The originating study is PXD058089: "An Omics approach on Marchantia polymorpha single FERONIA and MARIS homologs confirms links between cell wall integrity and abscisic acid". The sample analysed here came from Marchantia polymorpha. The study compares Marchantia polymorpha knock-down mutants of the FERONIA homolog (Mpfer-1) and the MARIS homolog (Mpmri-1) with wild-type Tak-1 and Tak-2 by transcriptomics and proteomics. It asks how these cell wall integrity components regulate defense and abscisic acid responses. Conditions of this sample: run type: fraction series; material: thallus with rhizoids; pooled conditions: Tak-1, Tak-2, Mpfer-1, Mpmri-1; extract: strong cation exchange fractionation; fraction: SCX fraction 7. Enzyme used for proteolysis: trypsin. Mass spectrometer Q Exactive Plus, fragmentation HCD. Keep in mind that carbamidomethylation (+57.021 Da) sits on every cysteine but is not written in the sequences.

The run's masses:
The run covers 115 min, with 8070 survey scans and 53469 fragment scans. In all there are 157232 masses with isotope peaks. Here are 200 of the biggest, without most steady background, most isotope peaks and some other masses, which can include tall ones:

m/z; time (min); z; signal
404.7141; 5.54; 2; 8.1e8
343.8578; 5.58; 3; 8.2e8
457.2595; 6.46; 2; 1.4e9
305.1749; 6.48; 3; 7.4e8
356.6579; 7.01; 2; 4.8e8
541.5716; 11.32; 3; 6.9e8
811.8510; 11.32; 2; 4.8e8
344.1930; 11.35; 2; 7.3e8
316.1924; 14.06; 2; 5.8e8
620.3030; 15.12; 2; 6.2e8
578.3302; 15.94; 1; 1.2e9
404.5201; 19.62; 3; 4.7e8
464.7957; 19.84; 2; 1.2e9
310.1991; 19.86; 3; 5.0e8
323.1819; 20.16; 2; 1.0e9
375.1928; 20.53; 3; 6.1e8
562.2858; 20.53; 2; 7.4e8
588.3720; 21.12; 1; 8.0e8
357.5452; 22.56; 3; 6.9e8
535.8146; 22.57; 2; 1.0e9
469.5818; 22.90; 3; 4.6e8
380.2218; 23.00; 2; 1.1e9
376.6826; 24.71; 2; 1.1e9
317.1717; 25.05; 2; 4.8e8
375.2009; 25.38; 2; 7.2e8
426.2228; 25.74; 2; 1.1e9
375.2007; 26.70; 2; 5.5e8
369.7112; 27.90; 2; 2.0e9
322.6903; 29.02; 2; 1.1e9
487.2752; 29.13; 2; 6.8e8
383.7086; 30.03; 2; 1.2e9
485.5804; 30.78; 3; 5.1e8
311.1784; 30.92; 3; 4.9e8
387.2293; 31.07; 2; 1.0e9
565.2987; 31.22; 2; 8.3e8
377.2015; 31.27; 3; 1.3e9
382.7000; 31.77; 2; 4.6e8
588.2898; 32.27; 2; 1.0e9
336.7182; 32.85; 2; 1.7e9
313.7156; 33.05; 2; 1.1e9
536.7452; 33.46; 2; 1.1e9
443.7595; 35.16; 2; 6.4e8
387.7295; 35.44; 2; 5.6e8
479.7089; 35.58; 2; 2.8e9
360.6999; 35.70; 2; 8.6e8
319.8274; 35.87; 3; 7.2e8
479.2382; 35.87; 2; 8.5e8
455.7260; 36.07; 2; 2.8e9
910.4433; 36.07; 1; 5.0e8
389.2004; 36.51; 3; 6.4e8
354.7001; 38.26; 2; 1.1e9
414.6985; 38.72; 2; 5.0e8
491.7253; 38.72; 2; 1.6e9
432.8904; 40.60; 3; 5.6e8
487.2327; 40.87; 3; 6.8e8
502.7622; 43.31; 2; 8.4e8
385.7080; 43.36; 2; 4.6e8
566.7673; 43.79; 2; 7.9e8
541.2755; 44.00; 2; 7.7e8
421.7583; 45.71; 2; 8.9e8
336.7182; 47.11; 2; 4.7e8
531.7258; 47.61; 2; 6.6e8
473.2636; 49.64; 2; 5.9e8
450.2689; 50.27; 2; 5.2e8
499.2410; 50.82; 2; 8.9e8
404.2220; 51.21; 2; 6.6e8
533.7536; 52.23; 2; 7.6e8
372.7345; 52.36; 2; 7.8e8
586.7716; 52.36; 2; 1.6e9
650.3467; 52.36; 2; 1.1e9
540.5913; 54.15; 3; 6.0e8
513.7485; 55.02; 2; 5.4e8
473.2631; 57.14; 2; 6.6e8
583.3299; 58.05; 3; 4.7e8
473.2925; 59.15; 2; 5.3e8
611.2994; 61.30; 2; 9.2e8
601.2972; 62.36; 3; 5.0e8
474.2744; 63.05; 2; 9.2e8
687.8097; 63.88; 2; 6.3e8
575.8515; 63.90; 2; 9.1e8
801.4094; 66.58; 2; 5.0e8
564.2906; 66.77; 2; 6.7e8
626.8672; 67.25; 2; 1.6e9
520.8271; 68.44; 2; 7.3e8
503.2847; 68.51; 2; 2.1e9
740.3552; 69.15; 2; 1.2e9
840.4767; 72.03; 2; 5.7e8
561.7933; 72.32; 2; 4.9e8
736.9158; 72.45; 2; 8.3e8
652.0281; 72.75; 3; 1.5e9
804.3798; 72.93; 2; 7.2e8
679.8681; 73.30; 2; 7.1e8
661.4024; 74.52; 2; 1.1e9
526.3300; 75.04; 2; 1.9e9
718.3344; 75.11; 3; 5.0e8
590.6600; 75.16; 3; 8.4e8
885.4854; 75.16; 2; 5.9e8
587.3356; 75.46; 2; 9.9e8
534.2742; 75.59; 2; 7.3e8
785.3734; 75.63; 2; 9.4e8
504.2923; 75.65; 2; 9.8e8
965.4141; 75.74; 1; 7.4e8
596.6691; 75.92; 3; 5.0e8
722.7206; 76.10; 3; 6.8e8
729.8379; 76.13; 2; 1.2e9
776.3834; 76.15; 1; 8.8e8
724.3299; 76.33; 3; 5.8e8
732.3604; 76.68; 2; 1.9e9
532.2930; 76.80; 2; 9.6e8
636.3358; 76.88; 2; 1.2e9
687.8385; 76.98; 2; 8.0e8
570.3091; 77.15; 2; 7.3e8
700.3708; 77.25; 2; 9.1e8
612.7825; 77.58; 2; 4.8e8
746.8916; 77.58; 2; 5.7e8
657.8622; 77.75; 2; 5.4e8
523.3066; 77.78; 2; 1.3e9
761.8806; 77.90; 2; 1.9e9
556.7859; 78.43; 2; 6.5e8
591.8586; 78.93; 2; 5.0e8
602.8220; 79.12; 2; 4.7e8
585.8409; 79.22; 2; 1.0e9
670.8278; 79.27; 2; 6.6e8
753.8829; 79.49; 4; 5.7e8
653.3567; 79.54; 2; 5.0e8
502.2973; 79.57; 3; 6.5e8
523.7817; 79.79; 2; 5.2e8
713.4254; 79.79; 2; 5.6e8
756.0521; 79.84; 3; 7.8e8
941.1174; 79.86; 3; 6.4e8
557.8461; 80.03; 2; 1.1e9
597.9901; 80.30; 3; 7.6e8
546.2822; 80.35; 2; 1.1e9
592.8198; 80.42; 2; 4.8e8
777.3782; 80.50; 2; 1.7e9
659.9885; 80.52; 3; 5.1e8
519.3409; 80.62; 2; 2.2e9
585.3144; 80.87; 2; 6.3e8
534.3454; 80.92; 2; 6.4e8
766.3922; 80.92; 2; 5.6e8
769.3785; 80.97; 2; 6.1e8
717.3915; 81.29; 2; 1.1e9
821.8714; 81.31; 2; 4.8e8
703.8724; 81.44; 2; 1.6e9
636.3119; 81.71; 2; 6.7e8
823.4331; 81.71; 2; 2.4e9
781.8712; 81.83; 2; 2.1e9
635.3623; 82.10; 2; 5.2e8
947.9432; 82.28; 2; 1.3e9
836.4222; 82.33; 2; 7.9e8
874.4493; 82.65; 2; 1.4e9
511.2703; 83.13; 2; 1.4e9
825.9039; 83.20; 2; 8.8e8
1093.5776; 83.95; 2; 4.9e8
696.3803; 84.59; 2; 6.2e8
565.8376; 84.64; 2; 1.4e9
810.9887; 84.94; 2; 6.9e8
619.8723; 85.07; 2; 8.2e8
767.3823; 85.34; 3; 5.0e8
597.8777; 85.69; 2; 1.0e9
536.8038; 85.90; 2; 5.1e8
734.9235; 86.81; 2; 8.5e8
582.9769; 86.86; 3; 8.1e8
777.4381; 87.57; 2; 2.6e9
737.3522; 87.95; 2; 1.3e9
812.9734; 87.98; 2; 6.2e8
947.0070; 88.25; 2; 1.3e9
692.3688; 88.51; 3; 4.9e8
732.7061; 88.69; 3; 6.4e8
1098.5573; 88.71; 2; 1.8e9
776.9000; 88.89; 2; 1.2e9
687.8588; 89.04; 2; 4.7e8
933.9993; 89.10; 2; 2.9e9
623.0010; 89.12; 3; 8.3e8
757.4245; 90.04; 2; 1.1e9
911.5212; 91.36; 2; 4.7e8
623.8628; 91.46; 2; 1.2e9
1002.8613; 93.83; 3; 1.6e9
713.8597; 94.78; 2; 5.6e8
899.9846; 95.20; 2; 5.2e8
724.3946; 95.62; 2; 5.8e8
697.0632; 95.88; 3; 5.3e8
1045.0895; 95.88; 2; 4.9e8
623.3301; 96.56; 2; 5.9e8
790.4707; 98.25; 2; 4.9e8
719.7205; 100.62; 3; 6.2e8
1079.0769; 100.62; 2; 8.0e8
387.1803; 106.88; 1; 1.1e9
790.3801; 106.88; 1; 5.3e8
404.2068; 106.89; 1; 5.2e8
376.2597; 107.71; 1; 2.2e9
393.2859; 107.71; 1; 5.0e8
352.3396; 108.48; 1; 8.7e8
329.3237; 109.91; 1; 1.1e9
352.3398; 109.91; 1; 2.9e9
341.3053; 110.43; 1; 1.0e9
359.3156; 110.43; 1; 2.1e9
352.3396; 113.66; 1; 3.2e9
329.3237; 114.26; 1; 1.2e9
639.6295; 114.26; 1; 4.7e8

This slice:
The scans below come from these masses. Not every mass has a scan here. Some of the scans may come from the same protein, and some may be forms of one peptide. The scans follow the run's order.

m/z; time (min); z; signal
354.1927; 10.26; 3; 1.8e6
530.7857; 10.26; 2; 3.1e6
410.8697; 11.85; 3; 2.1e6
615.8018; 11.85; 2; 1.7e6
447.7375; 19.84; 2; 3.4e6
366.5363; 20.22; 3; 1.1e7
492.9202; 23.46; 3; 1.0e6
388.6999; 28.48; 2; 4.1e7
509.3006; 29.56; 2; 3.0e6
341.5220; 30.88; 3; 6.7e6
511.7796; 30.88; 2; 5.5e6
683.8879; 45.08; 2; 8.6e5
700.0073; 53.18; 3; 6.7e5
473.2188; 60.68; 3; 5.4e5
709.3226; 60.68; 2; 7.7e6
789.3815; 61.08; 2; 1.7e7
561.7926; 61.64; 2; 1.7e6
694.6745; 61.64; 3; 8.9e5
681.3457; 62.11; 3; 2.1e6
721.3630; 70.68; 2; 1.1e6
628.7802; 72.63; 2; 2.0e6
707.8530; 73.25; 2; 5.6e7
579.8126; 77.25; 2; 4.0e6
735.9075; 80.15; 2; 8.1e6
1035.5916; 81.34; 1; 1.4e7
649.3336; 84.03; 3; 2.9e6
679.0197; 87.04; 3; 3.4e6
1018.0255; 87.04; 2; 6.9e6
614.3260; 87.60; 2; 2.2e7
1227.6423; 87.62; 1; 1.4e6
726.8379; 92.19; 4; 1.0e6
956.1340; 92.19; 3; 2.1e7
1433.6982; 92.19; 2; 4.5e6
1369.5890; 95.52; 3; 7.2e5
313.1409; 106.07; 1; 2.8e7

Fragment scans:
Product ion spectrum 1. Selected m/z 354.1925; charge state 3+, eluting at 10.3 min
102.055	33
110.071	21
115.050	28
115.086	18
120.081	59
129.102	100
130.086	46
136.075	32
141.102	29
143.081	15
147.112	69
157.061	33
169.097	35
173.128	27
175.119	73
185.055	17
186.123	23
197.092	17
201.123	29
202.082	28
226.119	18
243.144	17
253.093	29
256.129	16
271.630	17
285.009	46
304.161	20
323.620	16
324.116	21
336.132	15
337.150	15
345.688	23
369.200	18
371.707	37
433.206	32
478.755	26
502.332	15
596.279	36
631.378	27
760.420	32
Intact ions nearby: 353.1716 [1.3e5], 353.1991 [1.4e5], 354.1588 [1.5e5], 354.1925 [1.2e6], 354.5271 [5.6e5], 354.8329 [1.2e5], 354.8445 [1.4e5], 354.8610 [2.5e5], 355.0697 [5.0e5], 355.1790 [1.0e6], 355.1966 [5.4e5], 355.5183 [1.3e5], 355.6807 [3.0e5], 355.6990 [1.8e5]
Annotation: 147.112: y_1 +K; 502.332: y_4 +NKL; 631.378: y_5 +E; 760.420: y_6 +E; 202.082: b_2 +SN; 129.102: y_1-H2O; 130.086: y_1-NH3; 371.707: y_6-H2O++; 478.755: y_8-NH3++; 185.055: b_2-NH3; 102.055: immonium E
What it could be:
* SNVEENKLK, 99%
Source protein: TATA element modulatory factor 1 TATA binding domain-containing protein (MARPO_0013s0180, A0A2R6XIP2)

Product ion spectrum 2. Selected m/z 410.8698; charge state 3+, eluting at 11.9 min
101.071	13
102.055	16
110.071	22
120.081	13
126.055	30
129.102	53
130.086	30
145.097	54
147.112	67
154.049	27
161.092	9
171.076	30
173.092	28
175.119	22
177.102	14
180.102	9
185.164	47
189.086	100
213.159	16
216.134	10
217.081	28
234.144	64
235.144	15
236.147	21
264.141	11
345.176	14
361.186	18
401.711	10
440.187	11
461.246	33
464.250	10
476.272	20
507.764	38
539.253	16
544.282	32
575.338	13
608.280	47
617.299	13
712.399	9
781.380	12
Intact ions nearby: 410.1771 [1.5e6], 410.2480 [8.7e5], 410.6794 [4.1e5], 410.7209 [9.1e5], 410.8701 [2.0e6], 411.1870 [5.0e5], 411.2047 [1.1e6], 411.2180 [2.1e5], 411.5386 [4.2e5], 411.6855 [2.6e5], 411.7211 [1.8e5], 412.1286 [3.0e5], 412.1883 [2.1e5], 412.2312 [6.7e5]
Annotation: 147.112: y_1 +K; 234.144: y_2 +S; 476.272: y_4 +IE; 575.338: y_5 +V; 712.399: y_6 +H; 464.250: y_8++ +TN; 507.764: y_9++ +S; 217.081: b_2 +SE; 129.102: y_1-H2O; 130.086: y_1-NH3; 216.134: y_2-H2O; 345.176: y_3-H2O; 173.092: y_3-H2O++; 189.086: a_2; 185.164: int VI-CO; 213.159: int VI; 440.187: int STNH; 102.055: immonium E; 110.071: immonium H
What it could be:
* SESTNHVIESK, 99%
Source protein: TATA element modulatory factor 1 TATA binding domain-containing protein (MARPO_0013s0180, A0A2R6XIP2)

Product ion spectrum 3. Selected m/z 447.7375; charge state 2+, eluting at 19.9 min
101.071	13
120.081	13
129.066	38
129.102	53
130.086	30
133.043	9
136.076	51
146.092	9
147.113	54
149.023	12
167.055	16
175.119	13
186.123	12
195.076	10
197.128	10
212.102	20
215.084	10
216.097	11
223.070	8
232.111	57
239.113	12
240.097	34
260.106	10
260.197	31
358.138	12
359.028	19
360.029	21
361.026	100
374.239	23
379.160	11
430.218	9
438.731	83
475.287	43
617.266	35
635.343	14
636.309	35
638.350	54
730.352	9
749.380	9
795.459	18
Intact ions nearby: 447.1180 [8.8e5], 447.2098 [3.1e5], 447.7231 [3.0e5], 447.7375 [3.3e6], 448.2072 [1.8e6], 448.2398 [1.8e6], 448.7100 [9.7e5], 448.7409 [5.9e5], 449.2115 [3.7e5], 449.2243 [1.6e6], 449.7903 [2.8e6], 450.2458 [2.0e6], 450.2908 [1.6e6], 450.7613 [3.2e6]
Annotation: 147.113: y_1 +K; 260.197: y_2 +I; 374.239: y_3 +N; 475.287: y_4 +T; 638.350: y_5 +Y; 129.102: y_1-H2O; 130.086: y_1-NH3; 749.380: y_6-NH3; 239.113: b_2-H2O; 240.097: b_2-NH3; 617.266: b_5-H2O; 730.352: b_6-H2O; 101.071: a_1; 438.731: p-H2O++; 216.097: int TN; 379.160: int YTN; 136.076: immonium Y
What it could be:
* QQYTNIK, 99%
Source protein: Uncharacterized protein (Mp_3g13570, A0AAF6B0F9)

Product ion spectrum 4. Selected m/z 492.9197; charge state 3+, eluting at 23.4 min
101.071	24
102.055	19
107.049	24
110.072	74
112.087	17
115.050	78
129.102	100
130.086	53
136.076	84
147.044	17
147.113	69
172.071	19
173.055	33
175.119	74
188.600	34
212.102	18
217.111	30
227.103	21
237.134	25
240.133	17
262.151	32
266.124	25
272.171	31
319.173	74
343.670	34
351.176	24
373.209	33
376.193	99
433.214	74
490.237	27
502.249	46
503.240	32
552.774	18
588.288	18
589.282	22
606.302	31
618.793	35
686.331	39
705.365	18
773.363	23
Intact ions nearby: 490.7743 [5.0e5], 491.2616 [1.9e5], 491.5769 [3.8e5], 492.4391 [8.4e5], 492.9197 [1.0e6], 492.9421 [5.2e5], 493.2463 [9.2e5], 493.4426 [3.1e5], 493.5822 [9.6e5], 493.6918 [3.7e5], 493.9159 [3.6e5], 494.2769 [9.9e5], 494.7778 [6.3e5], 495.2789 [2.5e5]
Annotation: 147.113: y_1 +K; 373.209: y_3 +PE; 266.124: b_2 +HQ; 503.240: b_9++; 552.774: b_10++ +V; 129.102: y_1-H2O; 130.086: y_1-NH3; 773.363: b_7-H2O; 101.071: immonium Q; 102.055: immonium E; 110.072: immonium H
What it could be:
* HQADKPNVDVPEK, 90%
Source protein: TATA element modulatory factor 1 TATA binding domain-containing protein (MARPO_0013s0180, A0A2R6XIP2)

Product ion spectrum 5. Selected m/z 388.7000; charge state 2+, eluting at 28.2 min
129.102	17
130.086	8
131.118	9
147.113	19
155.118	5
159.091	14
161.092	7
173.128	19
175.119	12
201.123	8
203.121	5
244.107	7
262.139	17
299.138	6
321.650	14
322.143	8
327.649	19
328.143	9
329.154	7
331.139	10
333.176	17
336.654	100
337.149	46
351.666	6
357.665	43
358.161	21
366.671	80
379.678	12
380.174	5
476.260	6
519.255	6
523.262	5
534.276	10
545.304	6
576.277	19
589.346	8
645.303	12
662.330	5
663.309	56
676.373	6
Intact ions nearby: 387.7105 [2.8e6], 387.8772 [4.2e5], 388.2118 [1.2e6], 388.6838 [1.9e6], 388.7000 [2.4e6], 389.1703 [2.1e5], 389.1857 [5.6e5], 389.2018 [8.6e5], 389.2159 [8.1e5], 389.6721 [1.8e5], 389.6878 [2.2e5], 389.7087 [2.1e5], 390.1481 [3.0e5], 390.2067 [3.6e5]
Annotation: 147.113: y_1 +K; 262.139: y_2 +D; 333.176: y_3 +A; 519.255: y_4 +W; 576.277: y_5 +G; 663.309: y_6 +S; 201.123: b_2 +LS; 129.102: y_1-H2O; 130.086: y_1-NH3; 645.303: y_6-H2O; 173.128: a_2; 331.139: int SGW; 159.091: immonium W
What it could be:
* LSGWADK, 65%
* ISGWADK, 35%
I/L variants: identical fragment masses.
Source protein: Uncharacterized protein (Mp_3g13570, A0AAF6B0F9)

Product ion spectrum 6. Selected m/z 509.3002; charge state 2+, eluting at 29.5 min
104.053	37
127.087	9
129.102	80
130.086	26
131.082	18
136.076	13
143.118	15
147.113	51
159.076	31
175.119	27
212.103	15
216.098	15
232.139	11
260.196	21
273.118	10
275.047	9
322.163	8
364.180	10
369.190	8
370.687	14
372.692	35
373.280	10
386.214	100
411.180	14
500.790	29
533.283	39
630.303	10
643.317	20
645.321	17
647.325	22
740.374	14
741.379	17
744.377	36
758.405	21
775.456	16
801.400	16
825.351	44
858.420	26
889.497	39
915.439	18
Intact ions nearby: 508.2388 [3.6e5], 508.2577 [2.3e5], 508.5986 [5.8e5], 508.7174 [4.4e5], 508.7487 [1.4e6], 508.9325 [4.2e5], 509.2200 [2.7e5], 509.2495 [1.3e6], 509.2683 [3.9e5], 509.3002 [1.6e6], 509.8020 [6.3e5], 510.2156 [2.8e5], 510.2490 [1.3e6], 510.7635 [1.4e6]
Annotation: 147.113: y_1 +K; 260.196: y_2 +L; 373.280: y_3 +L; 775.456: y_7; 889.497: y_8 +N; 645.321: b_6; 758.405: b_7 +L; 129.102: y_1-H2O; 130.086: y_1-NH3; 741.379: b_7-NH3; 500.790: p-NH3++
What it could be:
* KNDSSILLK, 99%
Source protein: TATA element modulatory factor 1 TATA binding domain-containing protein (MARPO_0013s0180, A0A2R6XIP2)
Further peaks fit a co-eluting peptide: TGGGPNFPNR (2+, m/z 508.75): 159.076: b_2; 175.119: y_1; 216.098: b_3; 273.118: b_4; 386.214: y_3; 533.283: y_4; 647.325: y_5; 744.377: y_6; 801.400: y_7; 858.420: y_8; 915.439: y_9

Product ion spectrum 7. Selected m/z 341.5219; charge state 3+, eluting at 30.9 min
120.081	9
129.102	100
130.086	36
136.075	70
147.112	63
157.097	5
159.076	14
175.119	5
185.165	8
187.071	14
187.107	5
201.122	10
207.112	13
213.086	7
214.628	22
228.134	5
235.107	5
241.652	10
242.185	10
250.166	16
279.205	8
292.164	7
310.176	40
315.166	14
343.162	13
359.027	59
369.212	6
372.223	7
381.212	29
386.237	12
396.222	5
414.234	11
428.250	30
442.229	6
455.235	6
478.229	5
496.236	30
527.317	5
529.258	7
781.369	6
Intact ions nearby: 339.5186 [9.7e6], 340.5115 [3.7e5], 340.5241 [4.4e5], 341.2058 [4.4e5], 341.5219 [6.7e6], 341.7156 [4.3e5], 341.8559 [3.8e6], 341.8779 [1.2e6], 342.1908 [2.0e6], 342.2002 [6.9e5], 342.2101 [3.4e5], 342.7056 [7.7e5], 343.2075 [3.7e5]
Annotation: 147.112: y_1 +K; 310.176: y_2 +Y; 381.212: y_3 +A; 496.236: y_4 +D; 781.369: y_7 +ADV; 455.235: y_8++ +K; 242.185: b_2 +LK; 428.250: b_4 +AD; 214.628: b_4++; 527.317: b_5 +V; 129.102: y_1-H2O; 130.086: y_1-NH3; 292.164: y_2-H2O; 478.229: y_4-H2O; 159.076: int AD-CO; 187.071: int AD; 207.112: int AY-CO; 235.107: int AY; 315.166: int KAD; 414.234: int KADV; 136.075: immonium Y
What it could be:
* LKADVDAYK, 99%
Source protein: TATA element modulatory factor 1 TATA binding domain-containing protein (MARPO_0013s0180, A0A2R6XIP2)

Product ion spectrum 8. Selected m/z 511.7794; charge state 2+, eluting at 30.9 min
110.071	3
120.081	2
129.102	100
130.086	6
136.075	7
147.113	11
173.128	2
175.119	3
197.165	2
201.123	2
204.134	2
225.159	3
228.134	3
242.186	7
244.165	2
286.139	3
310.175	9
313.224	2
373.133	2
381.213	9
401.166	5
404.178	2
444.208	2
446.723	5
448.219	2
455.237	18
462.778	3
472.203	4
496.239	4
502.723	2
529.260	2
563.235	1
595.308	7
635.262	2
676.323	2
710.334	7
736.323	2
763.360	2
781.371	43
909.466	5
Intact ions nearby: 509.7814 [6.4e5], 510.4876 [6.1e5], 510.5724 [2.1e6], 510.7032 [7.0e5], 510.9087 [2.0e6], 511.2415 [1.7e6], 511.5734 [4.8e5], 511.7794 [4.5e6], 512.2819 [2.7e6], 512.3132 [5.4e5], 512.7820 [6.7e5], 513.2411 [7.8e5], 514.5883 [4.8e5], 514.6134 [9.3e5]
The same neutral mass as scan 7, in a different charge state and at about the same time. The peaks in common include scan 7's b_2, y_1, y_2, y_3, y_4, y_7 and y_8++.
Annotation: 147.113: y_1 +K; 310.175: y_2 +Y; 381.213: y_3 +A; 496.239: y_4 +D; 595.308: y_5 +V; 710.334: y_6 +D; 781.371: y_7 +A; 909.466: y_8 +K; 455.237: y_8++; 242.186: b_2 +LK; 313.224: b_3 +A; 129.102: y_1-H2O; 130.086: y_1-NH3; 763.360: y_7-H2O; 446.723: y_8-NH3++; 225.159: b_2-NH3; 286.139: int ADV; 401.166: int ADVD; 136.075: immonium Y
What it could be:
* LKADVDAYK, 99%
Source protein: TATA element modulatory factor 1 TATA binding domain-containing protein (MARPO_0013s0180, A0A2R6XIP2)

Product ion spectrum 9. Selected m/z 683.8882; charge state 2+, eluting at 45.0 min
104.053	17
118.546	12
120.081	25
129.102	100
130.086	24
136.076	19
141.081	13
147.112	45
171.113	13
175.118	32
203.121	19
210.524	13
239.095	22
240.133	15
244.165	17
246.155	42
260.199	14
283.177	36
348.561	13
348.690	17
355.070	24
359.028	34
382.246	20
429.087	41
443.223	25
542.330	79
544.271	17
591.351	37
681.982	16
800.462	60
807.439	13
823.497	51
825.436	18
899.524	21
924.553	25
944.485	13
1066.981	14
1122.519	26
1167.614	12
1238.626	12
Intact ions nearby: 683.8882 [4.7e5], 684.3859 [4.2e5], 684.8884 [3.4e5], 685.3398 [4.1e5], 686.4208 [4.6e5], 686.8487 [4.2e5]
Annotation: 147.112: y_1 +K; 260.199: y_2 +L; 542.330: y_6; 823.497: y_9 +PAI; 924.553: y_10 +T; 1167.614: y_13 +GAD; 443.223: b_5; 544.271: b_6 +T; 825.436: b_9 +PAI; 129.102: y_1-H2O; 130.086: y_1-NH3; 240.133: b_3-NH3; 807.439: b_9-H2O
What it could be:
* KAGADTPAIPAGGLK, 90%
Source protein: V-SNARE coiled-coil homology domain-containing protein (AXG93_4776s1060, A0A176VS82)

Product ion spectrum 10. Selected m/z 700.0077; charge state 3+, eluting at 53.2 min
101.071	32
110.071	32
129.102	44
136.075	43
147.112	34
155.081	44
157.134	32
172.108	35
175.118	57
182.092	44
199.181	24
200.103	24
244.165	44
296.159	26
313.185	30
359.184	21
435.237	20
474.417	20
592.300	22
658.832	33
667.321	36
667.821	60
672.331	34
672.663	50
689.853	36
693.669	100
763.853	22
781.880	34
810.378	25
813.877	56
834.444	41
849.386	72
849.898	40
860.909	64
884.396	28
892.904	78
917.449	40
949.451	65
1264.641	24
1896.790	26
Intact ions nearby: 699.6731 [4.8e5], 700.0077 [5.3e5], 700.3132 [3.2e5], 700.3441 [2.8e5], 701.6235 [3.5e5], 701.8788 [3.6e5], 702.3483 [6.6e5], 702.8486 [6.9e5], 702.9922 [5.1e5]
Annotation: 175.118: y_1 +R; 435.237: y_3 +M(+15.99)L; 813.877: y_13++; 849.386: y_14++ +A; 892.904: y_15++ +S; 949.451: y_16++ +L; 200.103: b_2 +QA; 313.185: b_3 +L; 781.880: y_13-CH4SO++; 860.909: y_15-CH4SO++; 884.396: y_15-NH3++; 917.449: y_16-CH4SO++; 182.092: b_2-H2O; 296.159: b_3-NH3; 101.071: a_1; 172.108: a_2; 693.669: p-H2O+++; 136.075: immonium Y
What it could be:
* QALSATEQQAAYREDM(+15.99)LR via the M+1 peak, 90%
Source protein: TATA element modulatory factor 1 TATA binding domain-containing protein (MARPO_0013s0180, A0A2R6XIP2)

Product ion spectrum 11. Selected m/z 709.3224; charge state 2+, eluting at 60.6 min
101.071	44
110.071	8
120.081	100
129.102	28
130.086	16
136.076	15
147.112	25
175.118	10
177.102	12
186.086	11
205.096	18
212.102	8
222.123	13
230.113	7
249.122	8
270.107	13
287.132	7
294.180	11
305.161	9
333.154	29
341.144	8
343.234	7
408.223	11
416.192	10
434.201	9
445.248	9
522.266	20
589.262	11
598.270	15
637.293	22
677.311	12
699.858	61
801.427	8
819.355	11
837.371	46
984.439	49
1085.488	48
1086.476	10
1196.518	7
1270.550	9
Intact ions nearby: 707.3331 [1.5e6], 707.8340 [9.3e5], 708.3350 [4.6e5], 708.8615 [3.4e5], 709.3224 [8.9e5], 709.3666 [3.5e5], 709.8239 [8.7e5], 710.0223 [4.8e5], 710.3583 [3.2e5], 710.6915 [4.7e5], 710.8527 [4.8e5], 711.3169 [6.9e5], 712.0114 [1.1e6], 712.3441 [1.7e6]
Annotation: 147.112: y_1 +K; 294.180: y_2 +F; 408.223: y_3 +N; 522.266: y_4 +N; 637.293: y_5 +D; 837.371: y_7 +EA; 984.439: y_8 +F; 1085.488: y_9 +T; 205.096: b_2 +FG; 333.154: b_3 +Q; 434.201: b_4 +T; 129.102: y_1-H2O; 130.086: y_1-NH3; 819.355: y_7-H2O; 1196.518: y_10-NH3; 598.270: y_10-H2O++; 416.192: b_4-H2O; 177.102: a_2; 305.161: a_3; 186.086: int GQ; 212.102: int QT-H2O; 230.113: int QT; 249.122: int TF; 287.132: int GQT; 101.071: immonium Q; 120.081: immonium F
What it could be:
* FGQTFEADNNFK, 99%
Source protein: Expansin (AXG93_3242s1440, A0A176WIU0)

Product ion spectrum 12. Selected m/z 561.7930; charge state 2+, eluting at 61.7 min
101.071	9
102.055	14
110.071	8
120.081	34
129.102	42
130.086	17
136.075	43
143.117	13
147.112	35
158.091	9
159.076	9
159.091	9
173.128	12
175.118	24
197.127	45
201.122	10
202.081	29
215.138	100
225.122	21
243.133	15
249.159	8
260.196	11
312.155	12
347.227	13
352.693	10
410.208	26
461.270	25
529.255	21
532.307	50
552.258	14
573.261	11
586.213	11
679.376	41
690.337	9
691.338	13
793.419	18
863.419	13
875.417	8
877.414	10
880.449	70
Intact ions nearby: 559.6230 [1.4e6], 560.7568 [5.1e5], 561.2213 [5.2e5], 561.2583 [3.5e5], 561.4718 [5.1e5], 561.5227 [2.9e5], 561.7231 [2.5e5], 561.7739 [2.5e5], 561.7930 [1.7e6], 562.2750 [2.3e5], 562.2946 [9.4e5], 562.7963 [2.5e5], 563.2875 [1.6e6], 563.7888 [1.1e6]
Annotation: 147.112: y_1 +K; 260.196: y_2 +L; 347.227: y_3 +S; 461.270: y_4 +N; 532.307: y_5 +A; 679.376: y_6 +F; 793.419: y_7 +N; 880.449: y_8 +S; 243.133: b_2 +EL; 129.102: y_1-H2O; 130.086: y_1-NH3; 863.419: y_8-NH3; 225.122: b_2-H2O; 312.155: b_3-H2O; 573.261: b_5-H2O; 102.055: a_1; 215.138: a_2; 173.128: int LS-CO; 201.122: int LS; 202.081: int SN; 120.081: immonium F
What it could be:
* ELSNFANSLK, 99%
Source protein: V-SNARE coiled-coil homology domain-containing protein (AXG93_4776s1060, A0A176VS82)

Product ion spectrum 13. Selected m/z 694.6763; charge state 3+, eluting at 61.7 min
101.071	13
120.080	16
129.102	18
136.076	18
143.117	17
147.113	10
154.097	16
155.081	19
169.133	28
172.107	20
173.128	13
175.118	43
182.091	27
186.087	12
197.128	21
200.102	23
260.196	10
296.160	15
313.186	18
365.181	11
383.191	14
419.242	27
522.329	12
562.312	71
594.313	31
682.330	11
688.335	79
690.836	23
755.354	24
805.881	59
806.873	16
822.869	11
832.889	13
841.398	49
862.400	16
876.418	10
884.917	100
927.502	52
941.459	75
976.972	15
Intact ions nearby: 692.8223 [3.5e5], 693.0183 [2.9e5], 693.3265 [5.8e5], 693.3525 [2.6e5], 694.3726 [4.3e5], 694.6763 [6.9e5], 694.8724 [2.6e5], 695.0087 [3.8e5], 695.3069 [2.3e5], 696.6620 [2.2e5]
Annotation: 175.118: y_1 +R; 419.242: y_3 +ML; 690.836: y_11++; 755.354: y_12++ +E; 805.881: y_13++ +T; 841.398: y_14++ +A; 884.917: y_15++ +S; 941.459: y_16++ +L; 976.972: y_17++ +A; 200.102: b_2 +QA; 313.186: b_3 +L; 832.889: y_14-NH3++; 182.091: b_2-H2O; 296.160: b_3-NH3; 383.191: b_4-NH3; 101.071: a_1; 172.107: a_2; 688.335: p-H2O+++; 136.076: immonium Y
What it could be:
* QALSATEQQAAYREDMLR via the M+1 peak, 99%
Source protein: TATA element modulatory factor 1 TATA binding domain-containing protein (MARPO_0013s0180, A0A2R6XIP2)

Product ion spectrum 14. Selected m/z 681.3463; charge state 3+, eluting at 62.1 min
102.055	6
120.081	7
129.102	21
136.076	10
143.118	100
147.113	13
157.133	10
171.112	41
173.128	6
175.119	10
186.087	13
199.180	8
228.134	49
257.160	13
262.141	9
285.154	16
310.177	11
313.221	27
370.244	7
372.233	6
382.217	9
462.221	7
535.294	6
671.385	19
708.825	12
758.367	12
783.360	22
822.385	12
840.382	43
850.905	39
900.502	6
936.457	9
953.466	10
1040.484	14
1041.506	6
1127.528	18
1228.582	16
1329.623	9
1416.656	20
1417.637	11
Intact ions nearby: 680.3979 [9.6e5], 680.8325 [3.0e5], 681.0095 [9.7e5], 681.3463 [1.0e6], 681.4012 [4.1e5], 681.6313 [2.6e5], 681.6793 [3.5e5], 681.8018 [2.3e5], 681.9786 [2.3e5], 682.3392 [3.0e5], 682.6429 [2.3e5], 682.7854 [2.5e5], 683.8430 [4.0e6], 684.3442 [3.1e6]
Annotation: 147.113: y_1 +K; 262.141: y_2 +D; 462.221: y_4 +AE; 783.360: y_7 +PSH; 840.382: y_8 +G; 953.466: y_9 +I; 1127.528: y_11 +SS; 1228.582: y_12 +T; 1329.623: y_13 +T; 1416.656: y_14 +S; 708.825: y_14++; 758.367: y_15++ +V; 850.905: y_18++ +GGA; 171.112: b_2 +GL; 228.134: b_3 +G; 129.102: y_1-H2O; 143.118: a_2; 186.087: int GGA; 285.154: int GIGG; 102.055: immonium E
What it could be:
* GLGIGGAVSTTSSIGPSHAEDK via the M+1 peak, 99%
Source protein: Fe2OG dioxygenase domain-containing protein (Mp_6g08620, A0AAF6BPY7)

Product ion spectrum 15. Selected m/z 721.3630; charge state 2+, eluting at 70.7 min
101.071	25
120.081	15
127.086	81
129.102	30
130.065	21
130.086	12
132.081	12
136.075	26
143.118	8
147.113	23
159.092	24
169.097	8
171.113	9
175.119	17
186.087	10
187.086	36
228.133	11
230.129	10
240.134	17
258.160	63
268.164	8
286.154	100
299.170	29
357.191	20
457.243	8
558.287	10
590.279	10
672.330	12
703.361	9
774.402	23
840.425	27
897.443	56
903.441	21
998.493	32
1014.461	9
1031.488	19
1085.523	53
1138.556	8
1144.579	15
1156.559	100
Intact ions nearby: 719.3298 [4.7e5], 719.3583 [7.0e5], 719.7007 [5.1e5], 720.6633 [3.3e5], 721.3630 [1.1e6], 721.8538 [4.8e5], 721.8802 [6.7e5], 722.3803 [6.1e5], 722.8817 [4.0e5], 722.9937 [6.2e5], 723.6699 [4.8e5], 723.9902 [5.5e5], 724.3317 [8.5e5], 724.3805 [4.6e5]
Annotation: 147.113: y_1 +K; 457.243: y_3 +YF; 558.287: y_4 +T; 672.330: y_5 +N; 840.425: y_7 +PA; 897.443: y_8 +G; 998.493: y_9 +T; 1085.523: y_10 +S; 1156.559: y_11 +A; 286.154: b_2 +VW; 357.191: b_3 +A; 129.102: y_1-H2O; 130.086: y_1-NH3; 1138.556: y_11-H2O; 258.160: a_2; 169.097: int PA; 186.087: int AN; 120.081: immonium F; 136.075: immonium Y; 159.092: immonium W
What it could be:
* VWASTGPANTYFK, 90%
Source protein: Uncharacterized protein (Mp_3g13570, A0AAF6B0F9)

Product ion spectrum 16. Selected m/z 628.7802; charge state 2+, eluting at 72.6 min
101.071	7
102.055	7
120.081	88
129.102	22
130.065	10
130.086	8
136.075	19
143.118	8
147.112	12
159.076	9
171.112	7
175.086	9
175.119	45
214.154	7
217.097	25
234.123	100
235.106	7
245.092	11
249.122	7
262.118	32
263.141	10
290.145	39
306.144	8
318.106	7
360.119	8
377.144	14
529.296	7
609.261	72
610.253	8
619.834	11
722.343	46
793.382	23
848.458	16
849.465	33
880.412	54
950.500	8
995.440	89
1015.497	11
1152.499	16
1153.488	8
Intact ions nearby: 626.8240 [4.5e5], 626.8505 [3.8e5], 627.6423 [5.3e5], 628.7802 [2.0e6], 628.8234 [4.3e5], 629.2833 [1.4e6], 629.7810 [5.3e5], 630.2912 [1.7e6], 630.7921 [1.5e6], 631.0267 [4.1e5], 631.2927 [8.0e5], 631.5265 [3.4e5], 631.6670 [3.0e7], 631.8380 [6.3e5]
Annotation: 175.119: y_1 +R; 290.145: y_2 +D; 609.261: y_5 +GFD; 722.343: y_6 +L; 793.382: y_7 +A; 880.412: y_8 +S; 995.440: y_9 +D; 262.118: b_2 +NF; 377.144: b_3 +D; 245.092: b_2-NH3; 360.119: b_3-NH3; 234.123: a_2; 143.118: int LG-CO; 159.076: int SA; 171.112: int LG; 120.081: immonium F
What it could be:
* NFDSALGFDDR, 99%
Source protein: TATA element modulatory factor 1 TATA binding domain-containing protein (MARPO_0013s0180, A0A2R6XIP2)

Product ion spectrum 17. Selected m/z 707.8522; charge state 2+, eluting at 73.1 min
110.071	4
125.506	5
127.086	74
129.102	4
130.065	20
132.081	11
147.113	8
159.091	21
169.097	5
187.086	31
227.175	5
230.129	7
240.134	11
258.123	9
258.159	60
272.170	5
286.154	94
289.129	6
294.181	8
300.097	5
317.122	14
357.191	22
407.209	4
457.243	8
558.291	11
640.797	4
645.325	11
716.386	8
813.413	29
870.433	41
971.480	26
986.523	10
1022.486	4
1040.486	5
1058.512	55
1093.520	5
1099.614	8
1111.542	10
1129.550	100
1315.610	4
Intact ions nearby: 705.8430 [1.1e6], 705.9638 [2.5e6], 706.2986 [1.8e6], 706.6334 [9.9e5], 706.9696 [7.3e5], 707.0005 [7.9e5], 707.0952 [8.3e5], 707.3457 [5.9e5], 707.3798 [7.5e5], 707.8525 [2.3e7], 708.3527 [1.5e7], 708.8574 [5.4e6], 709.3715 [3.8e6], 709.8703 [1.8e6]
Annotation: 147.113: y_1 +K; 294.181: y_2 +F; 457.243: y_3 +Y; 558.291: y_4 +T; 645.325: y_5 +S; 813.413: y_7 +PA; 407.209: y_7++; 870.433: y_8 +G; 971.480: y_9 +T; 1058.512: y_10 +S; 1129.550: y_11 +A; 286.154: b_2 +VW; 357.191: b_3 +A; 129.102: y_1-H2O; 1111.542: y_11-H2O; 258.159: a_2; 169.097: int PA; 230.129: int WA-CO; 258.123: int WA; 159.091: immonium W
What it could be:
* VWASTGPASTYFK, 99%
Source protein: a variant or close relative of Uncharacterized protein (Mp_3g13570, A0AAF6B0F9)

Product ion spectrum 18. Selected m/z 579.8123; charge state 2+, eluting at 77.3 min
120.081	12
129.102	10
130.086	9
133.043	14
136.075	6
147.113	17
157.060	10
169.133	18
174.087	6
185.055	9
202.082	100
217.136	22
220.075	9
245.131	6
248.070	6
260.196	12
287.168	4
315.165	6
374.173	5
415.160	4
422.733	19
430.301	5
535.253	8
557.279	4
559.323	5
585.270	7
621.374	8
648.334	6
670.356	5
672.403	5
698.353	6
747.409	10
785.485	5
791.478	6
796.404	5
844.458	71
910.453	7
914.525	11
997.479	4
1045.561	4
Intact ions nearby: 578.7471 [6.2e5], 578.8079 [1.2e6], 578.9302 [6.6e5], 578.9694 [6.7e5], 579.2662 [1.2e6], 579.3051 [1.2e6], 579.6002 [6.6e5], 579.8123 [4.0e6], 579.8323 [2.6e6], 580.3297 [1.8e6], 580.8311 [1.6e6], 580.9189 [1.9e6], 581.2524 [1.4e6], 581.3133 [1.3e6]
Annotation: 147.113: y_1 +K; 260.196: y_2 +L; 430.301: y_4 +GL; 747.409: y_7 +GME; 844.458: y_8 +P; 422.733: y_8++; 202.082: b_2 +SN; 315.165: b_3 +I; 129.102: y_1-H2O; 130.086: y_1-NH3; 185.055: b_2-NH3; 174.087: a_2; 287.168: a_3; 585.270: int PGMEGL
What it could be:
* SNIPGMEGLLK, 99%
Source protein: V-SNARE coiled-coil homology domain-containing protein (AXG93_4776s1060, A0A176VS82)

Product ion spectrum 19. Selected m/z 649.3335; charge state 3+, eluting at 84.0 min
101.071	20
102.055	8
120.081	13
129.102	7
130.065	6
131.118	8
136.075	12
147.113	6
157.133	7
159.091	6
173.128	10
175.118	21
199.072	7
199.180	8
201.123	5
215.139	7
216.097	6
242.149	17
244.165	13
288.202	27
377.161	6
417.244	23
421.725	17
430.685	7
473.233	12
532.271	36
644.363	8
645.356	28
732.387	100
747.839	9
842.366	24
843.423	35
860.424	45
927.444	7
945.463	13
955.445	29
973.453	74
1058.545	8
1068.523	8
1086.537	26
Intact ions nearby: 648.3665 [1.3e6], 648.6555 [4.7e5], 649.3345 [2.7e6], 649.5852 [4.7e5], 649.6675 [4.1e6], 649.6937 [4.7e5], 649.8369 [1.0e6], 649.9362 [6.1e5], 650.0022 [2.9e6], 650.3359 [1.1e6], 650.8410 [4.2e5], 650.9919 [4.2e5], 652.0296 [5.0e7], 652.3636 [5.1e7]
Annotation: 175.118: y_1 +R; 288.202: y_2 +L; 417.244: y_3 +E; 532.271: y_4 +D; 645.356: y_5 +L; 732.387: y_6 +S; 430.685: b_8++; 973.453: b_9 +L; 1086.537: b_10 +L; 843.423: y_7-NH3; 421.725: y_7-H2O++; 199.072: b_2-H2O; 842.366: b_8-H2O; 955.445: b_9-H2O; 1068.523: b_10-H2O; 102.055: a_1; 945.463: a_9; 1058.545: a_10; 173.128: int SL-CO; 201.123: int SL; 216.097: int QS; 242.149: int LQ; 101.071: immonium Q
What it could be:
* ESADRETALLQSLDELR, 99%
Source protein: TATA element modulatory factor 1 TATA binding domain-containing protein (MARPO_0013s0180, A0A2R6XIP2)

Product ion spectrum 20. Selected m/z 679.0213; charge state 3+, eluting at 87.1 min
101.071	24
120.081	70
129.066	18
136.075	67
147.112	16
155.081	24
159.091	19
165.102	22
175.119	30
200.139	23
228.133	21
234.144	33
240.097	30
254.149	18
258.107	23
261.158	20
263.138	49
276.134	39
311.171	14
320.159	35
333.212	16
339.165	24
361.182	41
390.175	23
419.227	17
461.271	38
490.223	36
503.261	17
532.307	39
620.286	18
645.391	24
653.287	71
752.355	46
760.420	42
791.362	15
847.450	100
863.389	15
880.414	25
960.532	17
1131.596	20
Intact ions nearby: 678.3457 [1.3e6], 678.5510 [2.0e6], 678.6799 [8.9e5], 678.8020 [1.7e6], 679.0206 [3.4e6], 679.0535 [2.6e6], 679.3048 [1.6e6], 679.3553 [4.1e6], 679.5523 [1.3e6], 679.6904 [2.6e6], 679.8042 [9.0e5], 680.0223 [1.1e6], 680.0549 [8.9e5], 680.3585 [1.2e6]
Annotation: 147.112: y_1 +K; 234.144: y_2 +S; 333.212: y_3 +V; 461.271: y_5 +GA; 532.307: y_6 +A; 645.391: y_7 +L; 760.420: y_8 +D; 847.450: y_9 +S; 960.532: y_10 +L; 1131.596: y_12 +GN; 276.134: b_2 +FQ; 390.175: b_3 +N; 503.261: b_4 +L; 791.362: b_7 +SSN; 129.066: int AG; 200.139: int NL-CO; 228.133: int NL; 101.071: immonium Q; 120.081: immonium F
What it could be:
* FQNLSSNLGNLSDLAGAVSK, 99%
Source protein: TATA element modulatory factor 1 TATA binding domain-containing protein (MARPO_0013s0180, A0A2R6XIP2)

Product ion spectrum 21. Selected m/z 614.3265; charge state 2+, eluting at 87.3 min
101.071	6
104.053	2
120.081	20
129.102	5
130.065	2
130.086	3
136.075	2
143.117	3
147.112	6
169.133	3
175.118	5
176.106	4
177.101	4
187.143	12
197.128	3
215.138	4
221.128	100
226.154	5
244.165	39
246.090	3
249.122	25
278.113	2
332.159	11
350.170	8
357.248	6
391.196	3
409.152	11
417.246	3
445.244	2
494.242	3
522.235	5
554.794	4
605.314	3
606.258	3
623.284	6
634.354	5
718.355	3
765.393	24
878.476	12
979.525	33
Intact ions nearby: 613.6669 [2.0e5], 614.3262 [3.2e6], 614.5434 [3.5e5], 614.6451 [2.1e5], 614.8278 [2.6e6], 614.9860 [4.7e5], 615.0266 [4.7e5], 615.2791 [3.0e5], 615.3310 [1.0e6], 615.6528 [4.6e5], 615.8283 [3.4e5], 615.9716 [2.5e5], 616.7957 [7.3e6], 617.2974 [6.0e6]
Annotation: 147.112: y_1 +K; 244.165: y_2 +P; 357.248: y_3 +L; 634.354: y_5 +NY; 765.393: y_6 +M; 878.476: y_7 +I; 979.525: y_8 +T; 249.122: b_2 +TF; 350.170: b_3 +T; 129.102: y_1-H2O; 130.086: y_1-NH3; 226.154: y_2-H2O; 554.794: y_9-H2O++; 332.159: b_3-H2O; 445.244: b_4-H2O; 221.128: a_2; 605.314: p-H2O++; 187.143: int TI-CO; 197.128: int TI-H2O; 215.138: int TI; 246.090: int MN; 278.113: int NY; 391.196: int NYL; 409.152: int MNY; 522.235: int IMNY; 104.053: immonium M; 120.081: immonium F; 136.075: immonium Y
What it could be:
* TFTIMNYLPK, 99%
Source protein: Uncharacterized protein (Mp_3g13570, A0AAF6B0F9)

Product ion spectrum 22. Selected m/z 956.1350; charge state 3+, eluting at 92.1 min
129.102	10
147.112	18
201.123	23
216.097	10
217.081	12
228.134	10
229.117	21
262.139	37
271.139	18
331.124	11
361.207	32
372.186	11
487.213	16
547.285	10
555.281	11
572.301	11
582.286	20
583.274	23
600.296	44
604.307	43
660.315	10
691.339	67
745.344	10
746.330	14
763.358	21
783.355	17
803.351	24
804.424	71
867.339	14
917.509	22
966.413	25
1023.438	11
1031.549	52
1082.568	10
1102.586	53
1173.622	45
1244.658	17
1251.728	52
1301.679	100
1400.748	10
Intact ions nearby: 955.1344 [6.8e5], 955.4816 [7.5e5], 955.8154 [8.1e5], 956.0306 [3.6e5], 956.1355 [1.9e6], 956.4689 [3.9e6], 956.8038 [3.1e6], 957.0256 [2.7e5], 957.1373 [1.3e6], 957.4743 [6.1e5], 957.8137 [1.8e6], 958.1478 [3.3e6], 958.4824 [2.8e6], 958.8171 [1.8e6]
Annotation: 147.112: y_1 +K; 262.139: y_2 +D; 361.207: y_3 +V; 547.285: y_4 +W; 604.307: y_5 +G; 691.339: y_6 +S; 804.424: y_7 +L; 917.509: y_8 +I; 1031.549: y_9 +N; 1102.586: y_10 +A; 1173.622: y_11 +A; 1244.658: y_12 +A; 1301.679: y_13 +G; 1400.748: y_14 +V; 229.117: b_2 +LD; 600.296: b_6; 763.358: b_7 +Y; 129.102: y_1-H2O; 582.286: b_6-H2O; 583.274: b_6-NH3; 745.344: b_7-H2O; 746.330: b_7-NH3; 803.351: b_8-NH3; 201.123: a_2; 572.301: a_6; 216.097: int TN; 217.081: int DT; 228.134: int NI; 271.139: int NGV; 331.124: int DTN; 372.186: int TNGV
What it could be:
* LDTNGVYGSTQSENVGAAANILSGWVDK, 99%
Source protein: a variant or close relative of Uncharacterized protein (Mp_3g13570, A0AAF6B0F9)

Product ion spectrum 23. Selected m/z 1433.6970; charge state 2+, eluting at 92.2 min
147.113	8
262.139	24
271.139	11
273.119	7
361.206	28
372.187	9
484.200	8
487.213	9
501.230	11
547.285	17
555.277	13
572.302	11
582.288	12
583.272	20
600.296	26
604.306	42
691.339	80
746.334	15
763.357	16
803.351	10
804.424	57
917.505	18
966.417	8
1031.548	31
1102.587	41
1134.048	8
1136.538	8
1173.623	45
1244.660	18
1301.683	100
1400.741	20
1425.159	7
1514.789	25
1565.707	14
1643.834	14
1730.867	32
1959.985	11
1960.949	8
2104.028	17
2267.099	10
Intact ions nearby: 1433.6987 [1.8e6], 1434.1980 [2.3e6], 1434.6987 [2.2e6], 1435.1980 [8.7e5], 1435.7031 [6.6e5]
The same neutral mass as scan 22, at another charge and at about the same time. Recurring here: scan 22's y_7, y_8, y_9, y_10, y_11, y_12, y_13 and y_14.
Annotation: 147.113: y_1 +K; 262.139: y_2 +D; 361.206: y_3 +V; 547.285: y_4 +W; 604.306: y_5 +G; 691.339: y_6 +S; 804.424: y_7 +L; 917.505: y_8 +I; 1031.548: y_9 +N; 1102.587: y_10 +A; 1173.623: y_11 +A; 1244.660: y_12 +A; 1301.683: y_13 +G; 1400.741: y_14 +V; 1514.789: y_15 +N; 1643.834: y_16 +E; 1730.867: y_17 +S; 1959.985: y_19 +TQ; 2104.028: y_21 +GS; 2267.099: y_22 +Y; 1134.048: y_22++; 501.230: b_5; 600.296: b_6 +V; 763.357: b_7 +Y; 1565.707: b_15; 484.200: b_5-NH3; 582.288: b_6-H2O; 583.272: b_6-NH3; 746.334: b_7-NH3; 803.351: b_8-NH3; 572.302: a_6; 271.139: int NGV; 273.119: int TNG; 372.187: int TNGV
What it could be:
* LDTNGVYGSTQSENVGAAANILSGWVDK, 99%
Source protein: a variant or close relative of Uncharacterized protein (Mp_3g13570, A0AAF6B0F9)

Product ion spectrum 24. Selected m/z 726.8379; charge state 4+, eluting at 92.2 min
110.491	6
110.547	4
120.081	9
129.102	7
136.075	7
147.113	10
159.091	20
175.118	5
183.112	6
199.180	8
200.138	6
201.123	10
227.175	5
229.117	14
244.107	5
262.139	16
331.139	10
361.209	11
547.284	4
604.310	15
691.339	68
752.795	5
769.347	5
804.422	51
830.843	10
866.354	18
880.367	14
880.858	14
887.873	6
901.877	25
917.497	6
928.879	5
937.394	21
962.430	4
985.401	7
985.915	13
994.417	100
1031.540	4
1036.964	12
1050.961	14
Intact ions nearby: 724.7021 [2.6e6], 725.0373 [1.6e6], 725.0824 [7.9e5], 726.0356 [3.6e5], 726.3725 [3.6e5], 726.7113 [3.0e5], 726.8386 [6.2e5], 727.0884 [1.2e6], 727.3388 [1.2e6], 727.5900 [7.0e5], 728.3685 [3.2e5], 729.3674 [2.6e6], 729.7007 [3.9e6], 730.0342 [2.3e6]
Annotation: 147.113: y_1 +K; 262.139: y_2 +D; 361.209: y_3 +V; 547.284: y_4 +W; 604.310: y_5 +G; 691.339: y_6 +S; 804.422: y_7 +L; 917.497: y_8 +I; 1031.540: y_9 +N; 229.117: b_2 +LD; 129.102: y_1-H2O; 201.123: a_2; 199.180: int IL-CO; 227.175: int IL; 244.107: int GW; 331.139: int SGW; 136.075: immonium Y; 159.091: immonium W
What it could be:
* LDTNGVYGSTQSENVGAAANILSGWVDK plus a calcium ion in place of two protons (+37.947 Da), site not determined, 40%
Source protein: a variant or close relative of Uncharacterized protein (Mp_3g13570, A0AAF6B0F9), if the peptide is right

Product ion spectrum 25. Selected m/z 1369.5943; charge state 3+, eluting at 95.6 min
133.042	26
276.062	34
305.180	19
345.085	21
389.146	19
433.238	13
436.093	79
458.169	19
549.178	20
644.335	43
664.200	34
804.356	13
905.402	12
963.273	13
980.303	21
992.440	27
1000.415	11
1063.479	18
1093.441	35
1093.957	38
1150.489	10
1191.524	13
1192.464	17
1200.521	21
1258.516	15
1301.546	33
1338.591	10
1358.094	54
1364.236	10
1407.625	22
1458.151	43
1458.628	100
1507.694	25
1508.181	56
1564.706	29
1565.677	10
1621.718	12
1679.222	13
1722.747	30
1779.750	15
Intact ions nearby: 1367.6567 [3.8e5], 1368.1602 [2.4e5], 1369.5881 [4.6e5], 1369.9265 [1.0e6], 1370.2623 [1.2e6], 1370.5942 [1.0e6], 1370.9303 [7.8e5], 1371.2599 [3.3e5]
Annotation: 305.180: y_3 +SAK; 433.238: y_5 +GA; 644.335: y_7 +PN; 804.356: y_8 +C; 905.402: y_9 +T; 992.440: y_10 +S; 1063.479: y_11 +A; 1191.524: y_12 +Q; 1338.591: y_13 +F; 1000.415: y_18++; 1093.441: y_20++ +GE; 1200.521: y_22++ +TI; 1301.546: y_24++ +SD; 1358.094: y_25++ +L; 1407.625: y_26++ +V; 1458.151: y_27++ +T; 1507.694: y_28++ +V; 1621.718: y_30++ +DI; 1779.750: y_33++ +DSN; 276.062: b_2 +CD; 436.093: b_3 +C; 549.178: b_4 +L; 664.200: b_5 +D; 980.303: b_8 +SND; 1192.464: b_10 +IV; 1458.628: b_25++; 963.273: b_8-NH3; 133.042: a_1; 389.146: int DCL
What it could be:
* CDCLDSNDIVTVLSDTIGECEDKEFQASTCPNGASAK, 99%
Source protein: Uncharacterized protein (Mp_3g13570, A0AAF6B0F9)

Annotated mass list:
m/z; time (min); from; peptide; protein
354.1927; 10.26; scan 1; SNVEENKLK; TATA element modulatory factor 1 TATA binding domain-containing protein (A0A2R6XIP2)
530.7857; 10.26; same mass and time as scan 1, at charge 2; SNVEENKLK; TATA element modulatory factor 1 TATA binding domain-containing protein (A0A2R6XIP2)
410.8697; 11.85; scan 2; SESTNHVIESK; TATA element modulatory factor 1 TATA binding domain-containing protein (A0A2R6XIP2)
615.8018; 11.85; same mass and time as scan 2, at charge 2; SESTNHVIESK; TATA element modulatory factor 1 TATA binding domain-containing protein (A0A2R6XIP2)
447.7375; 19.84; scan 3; QQYTNIK; Uncharacterized protein (A0AAF6B0F9)
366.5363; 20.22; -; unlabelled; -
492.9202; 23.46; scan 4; HQADKPNVDVPEK; TATA element modulatory factor 1 TATA binding domain-containing protein (A0A2R6XIP2)
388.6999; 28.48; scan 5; LSGWADK (I or L uncertain); Uncharacterized protein (A0AAF6B0F9)
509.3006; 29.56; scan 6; KNDSSILLK; TATA element modulatory factor 1 TATA binding domain-containing protein (A0A2R6XIP2)
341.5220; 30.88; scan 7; LKADVDAYK; TATA element modulatory factor 1 TATA binding domain-containing protein (A0A2R6XIP2)
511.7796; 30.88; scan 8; LKADVDAYK; TATA element modulatory factor 1 TATA binding domain-containing protein (A0A2R6XIP2)
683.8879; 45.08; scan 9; KAGADTPAIPAGGLK; V-SNARE coiled-coil homology domain-containing protein (A0A176VS82)
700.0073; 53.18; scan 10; QALSATEQQAAYREDM(+15.99)LR via the M+1 peak; TATA element modulatory factor 1 TATA binding domain-containing protein (A0A2R6XIP2)
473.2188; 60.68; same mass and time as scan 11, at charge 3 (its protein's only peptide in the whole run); FGQTFEADNNFK; Expansin (A0A176WIU0) (rests on one peptide)
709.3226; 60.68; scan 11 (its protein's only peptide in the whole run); FGQTFEADNNFK; Expansin (A0A176WIU0) (rests on one peptide)
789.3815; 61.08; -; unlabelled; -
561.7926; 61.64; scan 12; ELSNFANSLK; V-SNARE coiled-coil homology domain-containing protein (A0A176VS82)
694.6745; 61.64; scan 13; QALSATEQQAAYREDMLR via the M+1 peak; TATA element modulatory factor 1 TATA binding domain-containing protein (A0A2R6XIP2)
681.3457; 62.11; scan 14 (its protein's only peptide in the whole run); GLGIGGAVSTTSSIGPSHAEDK via the M+1 peak; Fe2OG dioxygenase domain-containing protein (A0AAF6BPY7) (rests on one peptide)
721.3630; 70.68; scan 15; VWASTGPANTYFK; Uncharacterized protein (A0AAF6B0F9)
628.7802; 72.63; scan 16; NFDSALGFDDR; TATA element modulatory factor 1 TATA binding domain-containing protein (A0A2R6XIP2)
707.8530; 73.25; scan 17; VWASTGPASTYFK; a variant or close relative of Uncharacterized protein (A0AAF6B0F9)
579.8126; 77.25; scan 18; SNIPGMEGLLK; V-SNARE coiled-coil homology domain-containing protein (A0A176VS82)
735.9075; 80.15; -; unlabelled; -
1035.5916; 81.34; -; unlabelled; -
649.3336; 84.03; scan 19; ESADRETALLQSLDELR; TATA element modulatory factor 1 TATA binding domain-containing protein (A0A2R6XIP2)
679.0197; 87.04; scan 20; FQNLSSNLGNLSDLAGAVSK; TATA element modulatory factor 1 TATA binding domain-containing protein (A0A2R6XIP2)
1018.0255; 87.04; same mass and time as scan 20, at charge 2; FQNLSSNLGNLSDLAGAVSK; TATA element modulatory factor 1 TATA binding domain-containing protein (A0A2R6XIP2)
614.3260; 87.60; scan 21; TFTIMNYLPK; Uncharacterized protein (A0AAF6B0F9)
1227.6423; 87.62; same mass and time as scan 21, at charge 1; TFTIMNYLPK; Uncharacterized protein (A0AAF6B0F9)
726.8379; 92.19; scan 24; LDTNGVYGSTQSENVGAAANILSGWVDK and a calcium ion in place of two protons (+37.947 Da), position not fixed by the fragments (only a guess); a variant or close relative of Uncharacterized protein (A0AAF6B0F9), if the peptide is right
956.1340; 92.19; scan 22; LDTNGVYGSTQSENVGAAANILSGWVDK; a variant or close relative of Uncharacterized protein (A0AAF6B0F9)
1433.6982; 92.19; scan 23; LDTNGVYGSTQSENVGAAANILSGWVDK; a variant or close relative of Uncharacterized protein (A0AAF6B0F9)
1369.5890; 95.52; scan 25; CDCLDSNDIVTVLSDTIGECEDKEFQASTCPNGASAK; Uncharacterized protein (A0AAF6B0F9)
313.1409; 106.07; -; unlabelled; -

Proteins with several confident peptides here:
- Scans 1, 2, 4, 6, 7, 8, 10, 13, 16, 19 and 20: 9 peptides of TATA element modulatory factor 1 TATA binding domain-containing protein (MARPO_0013s0180, A0A2R6XIP2). These scans cover residues 7-26, 37-47, 93-105, 280-290, 310-318, 352-360, 403-411 and 530-564 of its 954 residues.
- Scans 3, 5, 15, 17, 21, 22, 23 and 25: 7 peptides of Uncharacterized protein (Mp_3g13570, A0AAF6B0F9) or of its close relatives. Scan 24 may belong here too.
- Scans 9, 12 and 18: 3 peptides of V-SNARE coiled-coil homology domain-containing protein (AXG93_4776s1060, A0A176VS82). These scans cover residues 9-23, 211-220 and 948-958 of its 1144 residues.